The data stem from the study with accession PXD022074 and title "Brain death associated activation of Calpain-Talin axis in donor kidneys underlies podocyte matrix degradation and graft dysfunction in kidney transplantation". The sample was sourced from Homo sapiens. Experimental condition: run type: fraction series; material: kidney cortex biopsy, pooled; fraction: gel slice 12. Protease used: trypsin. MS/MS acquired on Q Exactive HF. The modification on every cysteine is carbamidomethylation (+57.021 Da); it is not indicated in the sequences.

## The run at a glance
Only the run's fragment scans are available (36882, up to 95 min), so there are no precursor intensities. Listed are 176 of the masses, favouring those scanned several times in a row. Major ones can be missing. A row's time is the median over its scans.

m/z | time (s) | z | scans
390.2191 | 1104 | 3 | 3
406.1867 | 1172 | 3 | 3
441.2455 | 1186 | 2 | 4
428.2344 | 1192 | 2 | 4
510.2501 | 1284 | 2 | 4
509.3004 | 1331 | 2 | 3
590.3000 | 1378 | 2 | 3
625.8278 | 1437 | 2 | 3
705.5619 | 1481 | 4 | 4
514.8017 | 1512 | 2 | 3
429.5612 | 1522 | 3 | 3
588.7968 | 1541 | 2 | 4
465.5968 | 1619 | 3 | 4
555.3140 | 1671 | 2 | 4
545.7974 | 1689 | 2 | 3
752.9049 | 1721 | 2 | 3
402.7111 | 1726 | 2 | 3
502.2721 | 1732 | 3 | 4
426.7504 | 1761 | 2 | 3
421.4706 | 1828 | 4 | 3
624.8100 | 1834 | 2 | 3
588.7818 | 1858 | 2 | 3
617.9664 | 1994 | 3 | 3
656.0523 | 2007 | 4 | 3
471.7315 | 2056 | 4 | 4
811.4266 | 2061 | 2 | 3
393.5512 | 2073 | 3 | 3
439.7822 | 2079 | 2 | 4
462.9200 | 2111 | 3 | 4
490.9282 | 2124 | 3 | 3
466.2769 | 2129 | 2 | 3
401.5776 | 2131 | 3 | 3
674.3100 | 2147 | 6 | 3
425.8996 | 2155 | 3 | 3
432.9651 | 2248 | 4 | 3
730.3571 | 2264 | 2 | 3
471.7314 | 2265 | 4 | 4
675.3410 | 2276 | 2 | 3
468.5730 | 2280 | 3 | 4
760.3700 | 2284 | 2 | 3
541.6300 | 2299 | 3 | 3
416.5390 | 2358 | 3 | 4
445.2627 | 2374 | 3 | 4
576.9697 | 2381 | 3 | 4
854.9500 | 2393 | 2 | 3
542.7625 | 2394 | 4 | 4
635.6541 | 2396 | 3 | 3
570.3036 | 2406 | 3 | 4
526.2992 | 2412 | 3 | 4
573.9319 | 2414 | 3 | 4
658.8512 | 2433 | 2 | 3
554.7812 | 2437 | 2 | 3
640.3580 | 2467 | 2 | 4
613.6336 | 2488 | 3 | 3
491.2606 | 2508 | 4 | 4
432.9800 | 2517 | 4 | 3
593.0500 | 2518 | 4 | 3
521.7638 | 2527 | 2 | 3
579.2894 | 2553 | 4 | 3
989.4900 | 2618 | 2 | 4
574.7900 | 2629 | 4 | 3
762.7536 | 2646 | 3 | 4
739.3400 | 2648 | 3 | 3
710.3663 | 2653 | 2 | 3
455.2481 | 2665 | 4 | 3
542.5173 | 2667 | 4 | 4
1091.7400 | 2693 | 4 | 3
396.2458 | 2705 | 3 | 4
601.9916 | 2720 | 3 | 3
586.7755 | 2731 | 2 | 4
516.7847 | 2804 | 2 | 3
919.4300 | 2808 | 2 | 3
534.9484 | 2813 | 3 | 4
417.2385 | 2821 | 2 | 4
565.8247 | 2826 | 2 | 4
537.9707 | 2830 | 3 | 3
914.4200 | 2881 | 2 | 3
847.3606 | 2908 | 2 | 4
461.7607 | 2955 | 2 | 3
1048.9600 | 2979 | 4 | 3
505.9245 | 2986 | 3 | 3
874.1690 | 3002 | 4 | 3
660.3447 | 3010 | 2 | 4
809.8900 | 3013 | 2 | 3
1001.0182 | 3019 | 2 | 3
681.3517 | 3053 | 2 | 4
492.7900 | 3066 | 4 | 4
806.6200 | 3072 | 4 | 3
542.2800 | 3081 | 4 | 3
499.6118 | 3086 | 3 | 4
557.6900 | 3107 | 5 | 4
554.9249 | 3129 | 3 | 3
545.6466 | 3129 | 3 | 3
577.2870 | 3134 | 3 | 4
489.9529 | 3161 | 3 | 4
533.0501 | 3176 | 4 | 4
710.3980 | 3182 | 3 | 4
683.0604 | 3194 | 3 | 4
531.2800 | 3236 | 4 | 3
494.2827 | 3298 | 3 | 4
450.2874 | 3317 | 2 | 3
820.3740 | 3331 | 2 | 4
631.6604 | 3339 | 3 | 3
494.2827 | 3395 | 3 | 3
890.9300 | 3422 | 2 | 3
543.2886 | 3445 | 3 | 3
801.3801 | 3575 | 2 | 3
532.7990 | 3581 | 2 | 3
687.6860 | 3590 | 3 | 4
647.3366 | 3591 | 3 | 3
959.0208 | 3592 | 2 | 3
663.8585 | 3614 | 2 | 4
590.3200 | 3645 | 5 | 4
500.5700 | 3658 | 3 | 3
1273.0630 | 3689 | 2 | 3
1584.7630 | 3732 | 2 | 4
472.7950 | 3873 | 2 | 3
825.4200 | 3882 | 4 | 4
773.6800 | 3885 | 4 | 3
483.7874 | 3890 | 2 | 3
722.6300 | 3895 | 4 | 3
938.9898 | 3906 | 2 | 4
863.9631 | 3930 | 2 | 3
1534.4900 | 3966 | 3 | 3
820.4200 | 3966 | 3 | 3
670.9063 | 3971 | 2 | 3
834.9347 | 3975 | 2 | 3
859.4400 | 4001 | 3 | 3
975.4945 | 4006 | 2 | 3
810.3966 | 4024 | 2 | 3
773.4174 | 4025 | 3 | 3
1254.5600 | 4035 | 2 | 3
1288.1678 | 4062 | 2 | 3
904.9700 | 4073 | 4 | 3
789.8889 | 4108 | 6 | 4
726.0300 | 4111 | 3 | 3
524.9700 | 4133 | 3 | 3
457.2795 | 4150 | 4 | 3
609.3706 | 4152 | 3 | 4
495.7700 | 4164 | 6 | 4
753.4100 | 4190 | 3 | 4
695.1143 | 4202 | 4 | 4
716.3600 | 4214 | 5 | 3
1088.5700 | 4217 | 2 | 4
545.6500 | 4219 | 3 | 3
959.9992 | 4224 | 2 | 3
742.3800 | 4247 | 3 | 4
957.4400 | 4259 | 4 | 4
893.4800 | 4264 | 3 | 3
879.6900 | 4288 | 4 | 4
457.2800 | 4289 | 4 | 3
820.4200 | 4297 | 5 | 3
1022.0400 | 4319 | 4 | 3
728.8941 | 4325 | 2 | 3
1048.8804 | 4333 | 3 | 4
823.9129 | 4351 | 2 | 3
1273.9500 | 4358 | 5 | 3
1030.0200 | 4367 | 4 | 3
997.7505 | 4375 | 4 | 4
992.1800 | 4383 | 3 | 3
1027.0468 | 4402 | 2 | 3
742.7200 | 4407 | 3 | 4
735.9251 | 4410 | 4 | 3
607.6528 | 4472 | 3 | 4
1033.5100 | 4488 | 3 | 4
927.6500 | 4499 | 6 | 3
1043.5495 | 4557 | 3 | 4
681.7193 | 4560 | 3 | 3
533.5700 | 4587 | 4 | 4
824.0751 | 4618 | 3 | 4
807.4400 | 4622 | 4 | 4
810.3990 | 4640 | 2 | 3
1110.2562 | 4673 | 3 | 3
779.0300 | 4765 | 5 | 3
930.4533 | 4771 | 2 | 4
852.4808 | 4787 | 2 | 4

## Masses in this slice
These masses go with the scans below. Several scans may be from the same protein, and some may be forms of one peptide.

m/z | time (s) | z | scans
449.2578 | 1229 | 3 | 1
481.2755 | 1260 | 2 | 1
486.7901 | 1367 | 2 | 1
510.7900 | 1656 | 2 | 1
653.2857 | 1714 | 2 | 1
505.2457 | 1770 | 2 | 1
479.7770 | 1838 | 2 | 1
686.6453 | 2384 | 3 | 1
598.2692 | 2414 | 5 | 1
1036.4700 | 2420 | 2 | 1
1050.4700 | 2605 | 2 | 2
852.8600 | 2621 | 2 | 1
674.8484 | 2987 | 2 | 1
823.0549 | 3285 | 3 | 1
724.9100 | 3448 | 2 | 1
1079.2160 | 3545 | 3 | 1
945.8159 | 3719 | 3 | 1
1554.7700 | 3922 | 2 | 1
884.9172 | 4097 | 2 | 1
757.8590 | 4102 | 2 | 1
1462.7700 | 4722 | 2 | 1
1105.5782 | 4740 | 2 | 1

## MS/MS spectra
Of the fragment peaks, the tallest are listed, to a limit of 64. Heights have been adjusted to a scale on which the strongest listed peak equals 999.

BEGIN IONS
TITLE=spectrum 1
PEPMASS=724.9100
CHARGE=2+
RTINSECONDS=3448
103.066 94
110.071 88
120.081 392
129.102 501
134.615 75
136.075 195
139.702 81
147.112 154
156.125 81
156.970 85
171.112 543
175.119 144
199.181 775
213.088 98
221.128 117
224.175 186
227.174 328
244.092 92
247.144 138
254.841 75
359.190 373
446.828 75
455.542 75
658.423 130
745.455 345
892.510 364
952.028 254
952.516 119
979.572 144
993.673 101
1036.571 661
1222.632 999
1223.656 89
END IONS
Possible peptides:
* ILGEGSFSTVVLAR | 0.99
Source protein: 3-phosphoinositide-dependent protein kinase 1 (PDPK1, O15530) (or a close relative)
Peak identities:
  120.08 immonium F
  171.11 int(LG)
  175.12 y1
  199.18 a2
  227.17 b2
  244.09 int(GEG)
  658.42 y6
  745.46 y7
  892.51 y8
  979.57 y9
  1036.57 y10
  1222.63 y12

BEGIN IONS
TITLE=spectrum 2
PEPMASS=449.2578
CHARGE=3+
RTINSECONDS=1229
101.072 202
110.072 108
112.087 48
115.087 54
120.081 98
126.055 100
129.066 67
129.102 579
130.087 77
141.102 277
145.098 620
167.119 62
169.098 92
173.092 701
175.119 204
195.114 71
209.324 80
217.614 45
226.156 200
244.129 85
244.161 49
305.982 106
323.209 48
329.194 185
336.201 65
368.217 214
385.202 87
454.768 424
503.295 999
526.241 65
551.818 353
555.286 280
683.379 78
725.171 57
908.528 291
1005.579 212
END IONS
Possible peptides:
* TAAPPPKKPEGPR | 0.99
Source protein: Mitochondrial potassium channel ATP-binding subunit (ABCB8, Q9NUT2)
Peak identities:
  112.09 immonium R-NH3
  141.10 int(AP-CO)
  145.10 a2
  167.12 int(PP-CO)
  169.10 int(AP)
  173.09 b2
  175.12 y1
  195.11 int(PP)
  226.16 int(PK)
  244.13 b3
  323.21 int(PPK)
  329.19 y3
  368.22 y10+++
  454.77 y8++
  503.30 y9++
  551.82 y10++
  555.29 y5
  683.38 y6
  908.53 y8
  1005.58 y9

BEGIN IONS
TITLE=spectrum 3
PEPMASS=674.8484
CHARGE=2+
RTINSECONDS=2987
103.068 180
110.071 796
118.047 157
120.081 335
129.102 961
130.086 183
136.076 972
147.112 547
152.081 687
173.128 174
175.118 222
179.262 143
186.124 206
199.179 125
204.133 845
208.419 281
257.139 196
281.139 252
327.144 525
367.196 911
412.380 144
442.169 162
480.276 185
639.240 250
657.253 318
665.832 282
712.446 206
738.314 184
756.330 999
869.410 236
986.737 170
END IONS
Possible peptides:
* [Acetyl]-HFDSQVIIYGK | 0.85
* anything else | 0.15
Source protein: Phosphatidylinositol-3-phosphatase SAC1 (SACM1L, Q9NTJ5)
Peak identities:
  110.07 immonium H
  120.08 immonium F
  129.10 y1-H2O
  130.09 y1-NH3
  136.08 immonium Y
  147.11 y1
  152.08 a1
  186.12 y2-H2O
  204.13 y2
  327.14 b2
  367.20 y3
  442.17 b3
  480.28 y4
  657.25 b5
  665.83 parent-H2O++
  738.31 b6-H2O
  756.33 b6
  869.41 b7

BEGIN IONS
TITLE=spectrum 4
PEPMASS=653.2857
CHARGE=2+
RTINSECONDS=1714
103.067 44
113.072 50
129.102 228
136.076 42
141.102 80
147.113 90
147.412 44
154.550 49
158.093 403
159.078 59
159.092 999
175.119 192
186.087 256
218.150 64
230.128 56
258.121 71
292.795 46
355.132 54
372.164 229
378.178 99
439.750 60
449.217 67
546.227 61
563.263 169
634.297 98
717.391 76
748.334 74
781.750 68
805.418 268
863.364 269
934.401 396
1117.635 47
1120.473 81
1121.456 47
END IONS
Possible peptides:
* NAWADNANACAK | 0.99
Source protein: Phosphatidylinositol-3-phosphatase SAC1 (SACM1L, Q9NTJ5)
Peak identities:
  129.10 y1-H2O
  147.11 y1
  158.09 a2
  159.09 immonium W
  186.09 b2
  218.15 y2
  230.13 int(AW-CO)
  258.12 int(AW)
  372.16 b3
  378.18 y3
  449.22 y4
  546.23 y5-NH3
  563.26 y5
  634.30 y6
  748.33 y7
  863.36 y8
  934.40 y9
  1120.47 y10

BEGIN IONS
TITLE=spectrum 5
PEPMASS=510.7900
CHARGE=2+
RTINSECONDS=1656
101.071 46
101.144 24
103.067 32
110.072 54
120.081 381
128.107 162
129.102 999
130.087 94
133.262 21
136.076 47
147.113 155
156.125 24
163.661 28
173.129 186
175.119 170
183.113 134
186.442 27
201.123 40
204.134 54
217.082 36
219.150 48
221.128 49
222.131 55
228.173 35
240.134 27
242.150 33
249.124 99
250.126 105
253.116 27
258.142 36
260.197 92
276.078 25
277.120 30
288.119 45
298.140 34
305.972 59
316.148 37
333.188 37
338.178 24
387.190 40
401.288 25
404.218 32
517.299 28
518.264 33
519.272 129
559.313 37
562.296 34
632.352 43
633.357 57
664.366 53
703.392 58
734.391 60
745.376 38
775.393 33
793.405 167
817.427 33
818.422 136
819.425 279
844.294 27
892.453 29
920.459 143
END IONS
Possible peptides:
* VKEFLQEK | 0.85
* anything else | 0.15
Source protein: Arf-GAP domain and FG repeat-containing protein 1 (AGFG1, P52594) (or a close relative)
Peak identities:
  101.07 immonium Q
  120.08 immonium F
  129.10 y1-H2O
  130.09 y1-NH3
  147.11 y1
  228.17 b2
  258.14 y2-H2O
  387.19 y3-NH3
  404.22 y3
  517.30 y4
  518.26 int(EFLQ)
  664.37 y5
  775.39 y6-H2O
  793.41 y6

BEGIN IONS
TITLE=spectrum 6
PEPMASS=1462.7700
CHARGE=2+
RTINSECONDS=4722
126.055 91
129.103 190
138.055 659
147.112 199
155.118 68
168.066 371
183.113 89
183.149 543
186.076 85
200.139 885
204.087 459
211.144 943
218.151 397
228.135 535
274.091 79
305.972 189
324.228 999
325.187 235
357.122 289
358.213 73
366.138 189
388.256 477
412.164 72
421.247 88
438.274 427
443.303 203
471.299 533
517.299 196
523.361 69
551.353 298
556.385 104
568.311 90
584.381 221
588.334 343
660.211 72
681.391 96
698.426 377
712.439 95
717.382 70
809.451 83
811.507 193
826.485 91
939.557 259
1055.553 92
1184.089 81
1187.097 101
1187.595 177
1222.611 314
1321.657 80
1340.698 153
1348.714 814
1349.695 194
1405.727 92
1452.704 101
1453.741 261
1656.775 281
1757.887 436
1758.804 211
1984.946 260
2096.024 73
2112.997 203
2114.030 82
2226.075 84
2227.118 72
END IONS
Possible peptides:
* NIPLLFLQNITGFMVGREYEAEGIAK via the M+1 peak | 0.85
* NIPLLFLQN[Deamidated]ITGFMVGREYEAEGIAK | 0.05
Source protein: Methylcrotonoyl-CoA carboxylase beta chain, mitochondrial (MCCC2, Q9HCC0)
Peak identities, assuming the first:
  129.10 y1-H2O
  147.11 y1
  183.15 int(IP-CO)
  200.14 a2
  211.14 int(IP)
  218.15 y2
  228.14 b2
  324.23 int(IPL)
  325.19 b3
  388.26 y4
  421.25 b4-NH3
  438.27 b4
  471.30 int(PLLF)
  517.30 y5
  523.36 a5
  551.35 b5
  584.38 int(PLLFL)
  588.33 y6
  681.39 b6-NH3
  698.43 b6
  712.44 int(PLLFLQ)
  717.38 y7
  811.51 b7
  939.56 b8
  1187.10 y21++
  1187.60 y21++ M+1
  1222.61 y11
  1321.66 y12
  1348.71 y24++
  1452.70 y13
  1453.74 parent-NH3++
  1656.78 y15
  1757.89 y16
  1984.95 y18
  2096.02 y19-NH3
  2113.00 y19

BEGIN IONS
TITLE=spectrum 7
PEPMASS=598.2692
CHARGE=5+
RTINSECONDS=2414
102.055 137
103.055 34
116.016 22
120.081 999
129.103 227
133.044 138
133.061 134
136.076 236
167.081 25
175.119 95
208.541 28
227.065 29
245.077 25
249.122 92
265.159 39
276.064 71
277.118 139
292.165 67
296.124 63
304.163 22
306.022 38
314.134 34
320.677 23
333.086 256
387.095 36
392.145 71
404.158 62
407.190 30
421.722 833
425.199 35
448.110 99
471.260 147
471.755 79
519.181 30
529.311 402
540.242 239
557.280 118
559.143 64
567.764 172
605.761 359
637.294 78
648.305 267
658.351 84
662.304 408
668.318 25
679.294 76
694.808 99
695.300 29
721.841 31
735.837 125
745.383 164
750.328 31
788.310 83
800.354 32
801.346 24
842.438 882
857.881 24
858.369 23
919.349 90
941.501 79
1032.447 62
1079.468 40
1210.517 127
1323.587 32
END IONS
Possible peptides: unknown

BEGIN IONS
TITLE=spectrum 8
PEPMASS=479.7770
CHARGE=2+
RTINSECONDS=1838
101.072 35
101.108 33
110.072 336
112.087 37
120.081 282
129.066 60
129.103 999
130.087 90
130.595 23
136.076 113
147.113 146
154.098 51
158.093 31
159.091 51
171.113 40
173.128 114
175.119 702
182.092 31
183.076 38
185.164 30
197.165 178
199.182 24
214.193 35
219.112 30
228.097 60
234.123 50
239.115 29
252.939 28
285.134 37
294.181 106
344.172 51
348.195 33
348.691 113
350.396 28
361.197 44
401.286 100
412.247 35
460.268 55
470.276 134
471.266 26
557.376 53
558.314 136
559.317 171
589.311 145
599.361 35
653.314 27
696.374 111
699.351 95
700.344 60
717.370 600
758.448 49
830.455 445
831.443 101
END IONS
Possible peptides:
* KIQEVWR | 0.99
Source protein: 3-phosphoinositide-dependent protein kinase 1 (PDPK1, O15530)
Peak identities:
  101.07 immonium Q
  101.11 a1
  112.09 immonium R-NH3
  158.09 y1-NH3
  159.09 immonium W
  175.12 y1
  214.19 a2
  344.17 y2-NH3
  361.20 y2
  460.27 y3
  471.27 parent-NH3++
  589.31 y4
  700.34 y5-NH3
  717.37 y5
  830.46 y6

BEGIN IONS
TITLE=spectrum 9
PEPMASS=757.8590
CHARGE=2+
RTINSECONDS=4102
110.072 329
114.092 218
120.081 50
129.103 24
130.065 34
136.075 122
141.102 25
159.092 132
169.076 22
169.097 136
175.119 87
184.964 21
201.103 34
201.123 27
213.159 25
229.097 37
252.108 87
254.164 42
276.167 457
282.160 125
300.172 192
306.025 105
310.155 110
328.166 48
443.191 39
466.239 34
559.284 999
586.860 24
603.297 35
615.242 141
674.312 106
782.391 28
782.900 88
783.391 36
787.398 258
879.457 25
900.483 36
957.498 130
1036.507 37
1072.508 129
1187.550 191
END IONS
Possible peptides:
* [Acetyl]-VWDDGIIDPADTR | 0.85
* anything else | 0.15
Source protein: Methylcrotonoyl-CoA carboxylase beta chain, mitochondrial (MCCC2, Q9HCC0)
Peak identities:
  114.09 a1
  141.10 int(PA-CO)
  159.09 immonium W
  169.10 int(PA)
  175.12 y1
  276.17 y2
  300.17 a2
  310.16 b2-H2O
  328.17 b2
  443.19 b3
  559.28 y5
  615.24 b5
  674.31 y6
  787.40 y7
  900.48 y8
  957.50 y9
  1187.55 y11

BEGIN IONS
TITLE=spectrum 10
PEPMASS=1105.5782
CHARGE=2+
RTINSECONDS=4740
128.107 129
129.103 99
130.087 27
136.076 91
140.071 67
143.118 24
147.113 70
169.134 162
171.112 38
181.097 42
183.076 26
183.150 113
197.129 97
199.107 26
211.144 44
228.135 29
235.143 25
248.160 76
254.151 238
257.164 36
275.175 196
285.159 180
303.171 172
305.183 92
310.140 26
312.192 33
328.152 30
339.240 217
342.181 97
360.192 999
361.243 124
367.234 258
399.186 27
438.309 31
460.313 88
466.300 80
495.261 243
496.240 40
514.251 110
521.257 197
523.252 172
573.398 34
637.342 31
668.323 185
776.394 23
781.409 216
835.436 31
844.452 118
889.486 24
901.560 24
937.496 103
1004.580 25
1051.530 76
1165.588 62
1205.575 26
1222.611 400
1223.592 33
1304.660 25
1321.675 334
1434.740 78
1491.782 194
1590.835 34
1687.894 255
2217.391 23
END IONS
Possible peptides:
* [Acetyl]-IFGYPVGIVGNNGVLFSESAK | 0.85
* anything else | 0.15
Source protein: Methylcrotonoyl-CoA carboxylase beta chain, mitochondrial (MCCC2, Q9HCC0)
Peak identities:
  128.11 a1
  129.10 y1-H2O
  130.09 y1-NH3
  136.08 immonium Y
  143.12 int(GI-CO)
  147.11 y1
  169.13 int(PV-CO)
  171.11 int(GI)
  197.13 int(PV)
  254.15 int(PVG)
  275.18 a2
  285.16 b2-H2O
  303.17 b2
  305.18 y3
  342.18 b3-H2O
  360.19 b3
  367.23 int(PVGI)
  466.30 int(PVGIV)
  495.26 a4
  521.26 y5
  523.25 b4
  668.32 y6
  776.39 b7
  781.41 y7
  835.44 y17-H2O++
  844.45 y17++
  889.49 b8
  937.50 y9
  1051.53 y10
  1165.59 y11
  1205.58 y12-NH3
  1222.61 y12
  1304.66 y13-NH3
  1321.68 y13
  1434.74 y14
  1491.78 y15
  1590.84 y16
  1687.89 y17

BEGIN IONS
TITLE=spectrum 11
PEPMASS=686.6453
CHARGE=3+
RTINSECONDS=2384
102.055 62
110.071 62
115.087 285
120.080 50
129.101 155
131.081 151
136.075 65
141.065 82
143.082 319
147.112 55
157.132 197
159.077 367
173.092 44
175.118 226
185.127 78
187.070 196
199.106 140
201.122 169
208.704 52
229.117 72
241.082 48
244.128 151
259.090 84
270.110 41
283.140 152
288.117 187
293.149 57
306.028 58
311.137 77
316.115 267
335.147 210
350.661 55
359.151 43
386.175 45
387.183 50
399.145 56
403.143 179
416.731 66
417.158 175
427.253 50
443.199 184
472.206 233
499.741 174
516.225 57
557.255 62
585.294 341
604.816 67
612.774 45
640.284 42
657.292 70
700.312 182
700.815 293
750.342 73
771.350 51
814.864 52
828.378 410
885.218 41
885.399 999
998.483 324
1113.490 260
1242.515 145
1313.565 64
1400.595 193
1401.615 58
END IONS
Possible peptides:
* AATGEEVSAEDLGGADLHCR | 0.99
Source protein: Methylcrotonoyl-CoA carboxylase beta chain, mitochondrial (MCCC2, Q9HCC0)
Peak identities:
  102.06 immonium E
  110.07 immonium H
  115.09 a2
  131.08 int(TG-CO)
  141.07 int(TG-H2O)
  143.08 b2
  159.08 int(TG)
  173.09 int(AT)
  175.12 y1
  187.07 int(GE)
  201.12 int(EV-CO)
  229.12 int(EV)
  241.08 int(EE-H2O)
  244.13 b3
  259.09 int(EE)
  283.14 b4-H2O
  288.12 int(TGE)
  293.15 y4++
  335.15 y2
  350.66 y5++
  359.15 int(ATGE)
  386.18 y6++
  387.18 int(EVSA)
  403.14 int(SAED)
  417.16 int(TGEE)
  443.20 y8++
  472.21 y3
  499.74 y9++
  557.26 y10++
  585.29 y4
  612.77 y11-H2O++
  640.28 b7-H2O
  657.29 y12++
  700.31 y5
  700.82 y13++
  750.34 y14++
  771.35 y6
  814.86 y15++
  828.38 y7
  885.40 y8
  998.48 y9
  1113.49 y10
  1313.57 y12
  1400.60 y13

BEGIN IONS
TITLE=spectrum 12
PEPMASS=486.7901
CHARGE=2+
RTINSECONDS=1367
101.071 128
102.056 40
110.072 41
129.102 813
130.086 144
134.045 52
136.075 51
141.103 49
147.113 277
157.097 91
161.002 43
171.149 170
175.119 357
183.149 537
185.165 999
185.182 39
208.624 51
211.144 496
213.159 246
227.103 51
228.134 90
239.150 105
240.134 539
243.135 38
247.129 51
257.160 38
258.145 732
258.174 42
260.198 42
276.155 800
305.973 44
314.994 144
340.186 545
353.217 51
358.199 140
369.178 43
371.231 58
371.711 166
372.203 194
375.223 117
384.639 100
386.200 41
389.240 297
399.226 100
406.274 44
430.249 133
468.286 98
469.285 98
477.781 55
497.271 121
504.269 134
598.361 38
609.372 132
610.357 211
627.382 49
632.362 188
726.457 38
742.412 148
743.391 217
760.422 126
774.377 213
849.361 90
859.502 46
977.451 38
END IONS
Possible peptides:
* LVQKEKID | 0.99
Source protein: Phosphatidylinositol-3-phosphatase SAC1 (SACM1L, Q9NTJ5)
Peak identities:
  101.07 immonium Q
  102.06 immonium E
  134.05 y1
  185.17 a2
  213.16 b2
  247.13 y2
  353.22 int(EKI-H2O)
  358.20 y3-NH3
  371.23 int(EKI)
  371.71 y6-H2O++
  372.20 y6-NH3++
  375.22 y3
  430.25 y7++
  477.78 parent-H2O++
  504.27 y4
  598.36 b5
  632.36 y5
  726.46 b6
  742.41 y6-H2O
  743.39 y6-NH3
  760.42 y6
  859.50 y7

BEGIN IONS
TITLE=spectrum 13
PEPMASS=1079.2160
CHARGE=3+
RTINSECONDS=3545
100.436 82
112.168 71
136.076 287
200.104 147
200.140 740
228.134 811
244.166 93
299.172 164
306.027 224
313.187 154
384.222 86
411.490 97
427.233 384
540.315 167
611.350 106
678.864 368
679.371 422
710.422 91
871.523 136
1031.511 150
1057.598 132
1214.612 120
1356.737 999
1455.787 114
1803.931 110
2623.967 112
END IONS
Possible peptides:
* NIAQIAVVM[Oxidation]GSCTAGGAYVPAMADENIIVRK | 0.90
Source protein: Methylcrotonoyl-CoA carboxylase beta chain, mitochondrial (MCCC2, Q9HCC0)
Peak identities:
  136.08 immonium Y
  200.10 int(AQ)
  200.14 a2
  228.13 b2
  299.17 b3
  313.19 int(IAQ)
  384.22 int(AQIA)
  427.23 b4
  540.32 b5
  611.35 b6
  678.86 y12++
  679.37 y12++ M+1
  710.42 b7
  871.52 y7
  1057.60 y9
  1356.74 y12
  1455.79 y13
  1803.93 y17

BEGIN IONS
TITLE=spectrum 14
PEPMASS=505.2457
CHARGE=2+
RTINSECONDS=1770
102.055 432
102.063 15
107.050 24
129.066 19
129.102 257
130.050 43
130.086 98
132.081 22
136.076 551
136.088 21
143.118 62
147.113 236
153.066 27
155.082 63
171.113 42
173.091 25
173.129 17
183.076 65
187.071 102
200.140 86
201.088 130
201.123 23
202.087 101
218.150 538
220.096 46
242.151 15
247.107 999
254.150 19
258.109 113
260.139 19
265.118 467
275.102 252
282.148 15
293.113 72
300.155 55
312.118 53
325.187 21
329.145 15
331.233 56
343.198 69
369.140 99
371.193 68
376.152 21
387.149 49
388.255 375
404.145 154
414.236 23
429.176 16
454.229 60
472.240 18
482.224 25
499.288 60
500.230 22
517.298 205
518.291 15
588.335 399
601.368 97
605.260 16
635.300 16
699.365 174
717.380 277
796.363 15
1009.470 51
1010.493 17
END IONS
Possible peptides:
* EYEAEGIAK | 0.99
Source protein: Methylcrotonoyl-CoA carboxylase beta chain, mitochondrial (MCCC2, Q9HCC0)
Peak identities:
  102.06 a1
  129.10 y1-H2O
  130.09 y1-NH3
  136.08 immonium Y
  143.12 int(GI-CO)
  147.11 y1
  171.11 int(GI)
  173.09 int(EA-CO)
  183.08 int(EA-H2O)
  187.07 int(EG)
  200.14 y2-H2O
  201.09 int(EA)
  201.12 y2-NH3
  218.15 y2
  242.15 int(GIA)
  258.11 int(AEG)
  265.12 a2
  275.10 b2-H2O
  293.11 b2
  300.16 int(EGI)
  331.23 y3
  371.19 int(AEGI)
  387.15 int(EAEG)
  388.26 y4
  404.15 b3-H2O
  499.29 y5-H2O
  517.30 y5
  588.34 y6
  699.37 y7-H2O
  717.38 y7

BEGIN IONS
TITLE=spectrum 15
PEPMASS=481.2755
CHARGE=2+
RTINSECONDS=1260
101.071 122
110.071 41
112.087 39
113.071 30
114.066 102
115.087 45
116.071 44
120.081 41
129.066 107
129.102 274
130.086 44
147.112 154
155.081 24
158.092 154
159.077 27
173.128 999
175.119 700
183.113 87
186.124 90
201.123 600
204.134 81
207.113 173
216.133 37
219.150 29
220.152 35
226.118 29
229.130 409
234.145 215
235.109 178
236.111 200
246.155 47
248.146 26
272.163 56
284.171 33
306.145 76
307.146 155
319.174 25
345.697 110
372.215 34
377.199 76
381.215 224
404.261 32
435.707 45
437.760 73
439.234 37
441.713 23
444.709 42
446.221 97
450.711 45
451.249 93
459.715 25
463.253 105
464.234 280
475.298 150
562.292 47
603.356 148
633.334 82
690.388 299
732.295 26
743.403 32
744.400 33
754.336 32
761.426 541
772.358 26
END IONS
Possible peptides:
* SLASQATRK | 0.99
Source protein: ADP-ribosylation factor GTPase-activating protein 3 (ARFGAP3, Q9NP61)
Peak identities:
  101.07 immonium Q
  112.09 immonium R-NH3
  129.10 y1-H2O
  130.09 y1-NH3
  147.11 y1
  159.08 int(AS)
  173.13 a2
  183.11 b2-H2O
  201.12 b2
  272.16 b3
  345.70 y6++
  372.22 y7-H2O++
  381.22 y7++
  404.26 y3
  437.76 y8++
  475.30 y4
  603.36 y5
  690.39 y6
  744.40 y7-NH3
  761.43 y7

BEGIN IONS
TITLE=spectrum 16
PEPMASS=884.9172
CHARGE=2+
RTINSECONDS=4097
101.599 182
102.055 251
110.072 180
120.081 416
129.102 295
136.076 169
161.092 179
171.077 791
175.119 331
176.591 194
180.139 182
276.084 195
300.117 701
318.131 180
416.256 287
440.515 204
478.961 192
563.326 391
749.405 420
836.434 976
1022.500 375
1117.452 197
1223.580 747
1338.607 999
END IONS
Possible peptides:
* STELDSNWSWFQLR | 0.99
Source protein: ADP-ribosylation factor GTPase-activating protein 3 (ARFGAP3, Q9NP61)
Peak identities:
  102.06 immonium E
  120.08 immonium F
  161.09 a2
  171.08 b2-H2O
  175.12 y1
  300.12 b3-H2O
  318.13 b3
  416.26 y3
  563.33 y4
  749.41 y5
  836.43 y6
  1022.50 y7
  1223.58 y9
  1338.61 y10

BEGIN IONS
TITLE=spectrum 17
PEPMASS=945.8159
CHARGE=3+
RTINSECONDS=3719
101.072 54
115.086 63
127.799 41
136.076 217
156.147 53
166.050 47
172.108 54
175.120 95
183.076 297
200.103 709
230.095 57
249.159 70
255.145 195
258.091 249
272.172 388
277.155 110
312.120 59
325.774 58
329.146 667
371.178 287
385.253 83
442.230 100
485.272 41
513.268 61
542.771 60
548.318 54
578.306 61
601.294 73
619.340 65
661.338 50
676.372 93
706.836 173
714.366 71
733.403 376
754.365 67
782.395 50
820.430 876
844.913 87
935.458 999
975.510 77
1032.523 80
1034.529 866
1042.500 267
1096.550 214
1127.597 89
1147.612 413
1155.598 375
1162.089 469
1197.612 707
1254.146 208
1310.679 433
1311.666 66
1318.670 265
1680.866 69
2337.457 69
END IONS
Possible peptides:
* AQEIAMQNRLPCIYLVDSGGAYLPR | 0.99
Source protein: Methylcrotonoyl-CoA carboxylase beta chain, mitochondrial (MCCC2, Q9HCC0)
Peak identities:
  101.07 immonium Q
  136.08 immonium Y
  172.11 a2
  175.12 y1
  183.08 b2-NH3
  200.10 b2
  230.10 int(PC-CO)
  249.16 int(IY-CO)
  255.15 y2-NH3
  258.09 int(PC)
  272.17 y2
  277.16 int(IY)
  312.12 b3-NH3
  329.15 b3
  371.18 int(LPC)
  385.25 y3
  442.23 b4
  485.27 a5
  513.27 b5
  548.32 y4
  578.31 b10++
  676.37 y6
  706.84 b12++
  733.40 y7
  754.37 b7-H2O
  820.43 y8
  844.91 b14++
  935.46 y9
  975.51 y17++
  1032.52 y18++
  1034.53 y10
  1042.50 b9
  1096.55 y19++
  1127.60 a10
  1147.61 y11
  1155.60 b10
  1162.09 y20++
  1197.61 y21++
  1254.15 y22++
  1310.68 y12
  1318.67 y23++
  1680.87 y15

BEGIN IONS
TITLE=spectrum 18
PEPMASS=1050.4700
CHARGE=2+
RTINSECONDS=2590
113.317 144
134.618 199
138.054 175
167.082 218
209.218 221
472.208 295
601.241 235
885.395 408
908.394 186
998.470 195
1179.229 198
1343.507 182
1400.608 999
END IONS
Possible peptides:
* [Acetyl]-AATGEEVSAEDLGGADLHCR | 0.35
* anything else | 0.65
Source protein: Methylcrotonoyl-CoA carboxylase beta chain, mitochondrial (MCCC2, Q9HCC0), if the peptide is right
Peak identities:
  167.08 b2-H2O
  472.21 b5
  601.24 b6
  885.40 y8
  998.47 y9
  1400.61 b15

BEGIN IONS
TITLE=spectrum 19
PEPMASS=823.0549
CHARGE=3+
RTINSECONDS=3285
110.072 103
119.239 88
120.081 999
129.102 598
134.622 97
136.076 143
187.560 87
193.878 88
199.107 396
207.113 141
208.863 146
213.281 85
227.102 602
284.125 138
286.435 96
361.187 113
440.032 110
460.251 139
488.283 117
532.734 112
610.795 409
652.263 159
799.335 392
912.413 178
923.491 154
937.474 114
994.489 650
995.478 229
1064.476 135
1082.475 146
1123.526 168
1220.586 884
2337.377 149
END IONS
Possible peptides:
* EANAHEFITSFPEGYNTVVGER | 0.90
Source protein: Mitochondrial potassium channel ATP-binding subunit (ABCB8, Q9NUT2)
Peak identities:
  110.07 immonium H
  120.08 immonium F
  136.08 immonium Y
  199.11 int(PE-CO)
  227.10 int(PE)
  284.13 int(PEG)
  361.19 y3
  460.25 y4
  610.80 y11++
  652.26 b6
  799.34 b7
  912.41 b8
  937.47 y8
  994.49 y9
  1082.48 b10-H2O
  1123.53 y10
  1220.59 y11

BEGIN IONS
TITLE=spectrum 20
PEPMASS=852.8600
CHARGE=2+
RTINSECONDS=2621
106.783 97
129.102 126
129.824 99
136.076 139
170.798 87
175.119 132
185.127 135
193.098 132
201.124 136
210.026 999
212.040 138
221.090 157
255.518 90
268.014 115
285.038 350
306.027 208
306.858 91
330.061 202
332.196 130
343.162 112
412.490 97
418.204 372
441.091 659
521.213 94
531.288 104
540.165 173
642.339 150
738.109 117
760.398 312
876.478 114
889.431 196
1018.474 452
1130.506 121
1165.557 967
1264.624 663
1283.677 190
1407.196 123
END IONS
Possible peptides: no peptide assigned

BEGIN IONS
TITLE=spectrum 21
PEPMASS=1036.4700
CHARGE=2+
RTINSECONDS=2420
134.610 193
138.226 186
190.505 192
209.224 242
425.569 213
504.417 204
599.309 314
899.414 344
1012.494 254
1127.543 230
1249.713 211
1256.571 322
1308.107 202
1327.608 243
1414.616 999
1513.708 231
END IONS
Possible peptides:
* AATGEEVSAEDLGGADLHCR[Methyl] | 0.25
* AATGEEVSAEDLGGAD[Methyl]LHCR | 0.10
* anything else | 0.65
Source protein: Methylcrotonoyl-CoA carboxylase beta chain, mitochondrial (MCCC2, Q9HCC0), if the peptide is right
Peak identities, assuming the first:
  599.31 y4
  899.41 y8
  1012.49 y9
  1256.57 y11
  1327.61 y12
  1513.71 y14

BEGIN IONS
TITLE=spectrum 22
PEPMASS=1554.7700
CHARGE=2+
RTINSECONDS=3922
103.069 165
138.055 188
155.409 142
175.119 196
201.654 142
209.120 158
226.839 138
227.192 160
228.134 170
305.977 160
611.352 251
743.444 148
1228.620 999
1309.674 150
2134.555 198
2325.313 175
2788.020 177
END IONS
Possible peptides:
* NIAQIAVVM[Oxidation]GSCTAGGAYVPAMADENIIVR via the M+1 peak | 0.60
* anything else | 0.40
Source protein: Methylcrotonoyl-CoA carboxylase beta chain, mitochondrial (MCCC2, Q9HCC0), if the peptide is right
Peak identities:
  175.12 y1
  228.13 b2
  611.35 b6
  743.44 y6

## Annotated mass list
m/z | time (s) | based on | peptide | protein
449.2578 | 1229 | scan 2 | TAAPPPKKPEGPR | ABCB8
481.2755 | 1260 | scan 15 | SLASQATRK | ARFGAP3
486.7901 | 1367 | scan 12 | LVQKEKID | SACM1L
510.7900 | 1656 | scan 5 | VKEFLQEK | AGFG1 (or a close relative)
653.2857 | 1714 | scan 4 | NAWADNANACAK | SACM1L
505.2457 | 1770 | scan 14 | EYEAEGIAK | MCCC2
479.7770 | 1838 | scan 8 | KIQEVWR | PDPK1
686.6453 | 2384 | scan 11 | AATGEEVSAEDLGGADLHCR | MCCC2
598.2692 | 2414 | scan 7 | unknown | -
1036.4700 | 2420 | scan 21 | AATGEEVSAEDLGGADLHCR[Methyl] (only a guess) | MCCC2, if the peptide is right
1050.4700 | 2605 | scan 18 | [Acetyl]-AATGEEVSAEDLGGADLHCR (only a guess) | MCCC2, if the peptide is right
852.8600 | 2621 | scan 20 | unknown | -
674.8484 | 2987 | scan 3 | [Acetyl]-HFDSQVIIYGK | SACM1L
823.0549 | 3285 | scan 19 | EANAHEFITSFPEGYNTVVGER | ABCB8
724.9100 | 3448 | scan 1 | ILGEGSFSTVVLAR | PDPK1 (or a close relative)
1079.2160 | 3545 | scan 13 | NIAQIAVVM[Oxidation]GSCTAGGAYVPAMADENIIVRK | MCCC2
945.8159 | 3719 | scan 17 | AQEIAMQNRLPCIYLVDSGGAYLPR | MCCC2
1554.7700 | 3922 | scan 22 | NIAQIAVVM[Oxidation]GSCTAGGAYVPAMADENIIVR via the M+1 peak (uncertain) | MCCC2, if the peptide is right
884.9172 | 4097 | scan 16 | STELDSNWSWFQLR | ARFGAP3
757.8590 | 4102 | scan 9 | [Acetyl]-VWDDGIIDPADTR | MCCC2
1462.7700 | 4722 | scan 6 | NIPLLFLQNITGFMVGREYEAEGIAK via the M+1 peak (modification uncertain) | MCCC2
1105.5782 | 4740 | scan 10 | [Acetyl]-IFGYPVGIVGNNGVLFSESAK | MCCC2

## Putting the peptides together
- Scans 1 and 8: 2 peptides of 3-phosphoinositide-dependent protein kinase 1 (PDPK1, O15530). These scans cover residues 87-100 and 538-544 of its 556 residues. 1 of the peptides could also come from a close relative.
- Scans 2 and 19: 2 peptides of Mitochondrial potassium channel ATP-binding subunit (ABCB8, Q9NUT2). These scans cover residues 587-608 and 717-729 of its 735 residues.
- Scans 3, 4 and 12: 3 peptides of Phosphatidylinositol-3-phosphatase SAC1 (SACM1L, Q9NTJ5). These scans cover residues 291-301, 436-447 and 580-587 of its 587 residues.
- Scans 6, 9, 10, 11, 13, 14 and 17: 7 peptides of Methylcrotonoyl-CoA carboxylase beta chain, mitochondrial (MCCC2, Q9HCC0). These scans cover residues 156-180, 205-235, 249-268, 362-382, 395-420 and 526-538 of its 563 residues. Scans 18, 21 and 22 may belong here too.
- Scans 15 and 16: 2 peptides of ADP-ribosylation factor GTPase-activating protein 3 (ARFGAP3, Q9NP61). These scans cover residues 64-77 and 119-127 of its 516 residues.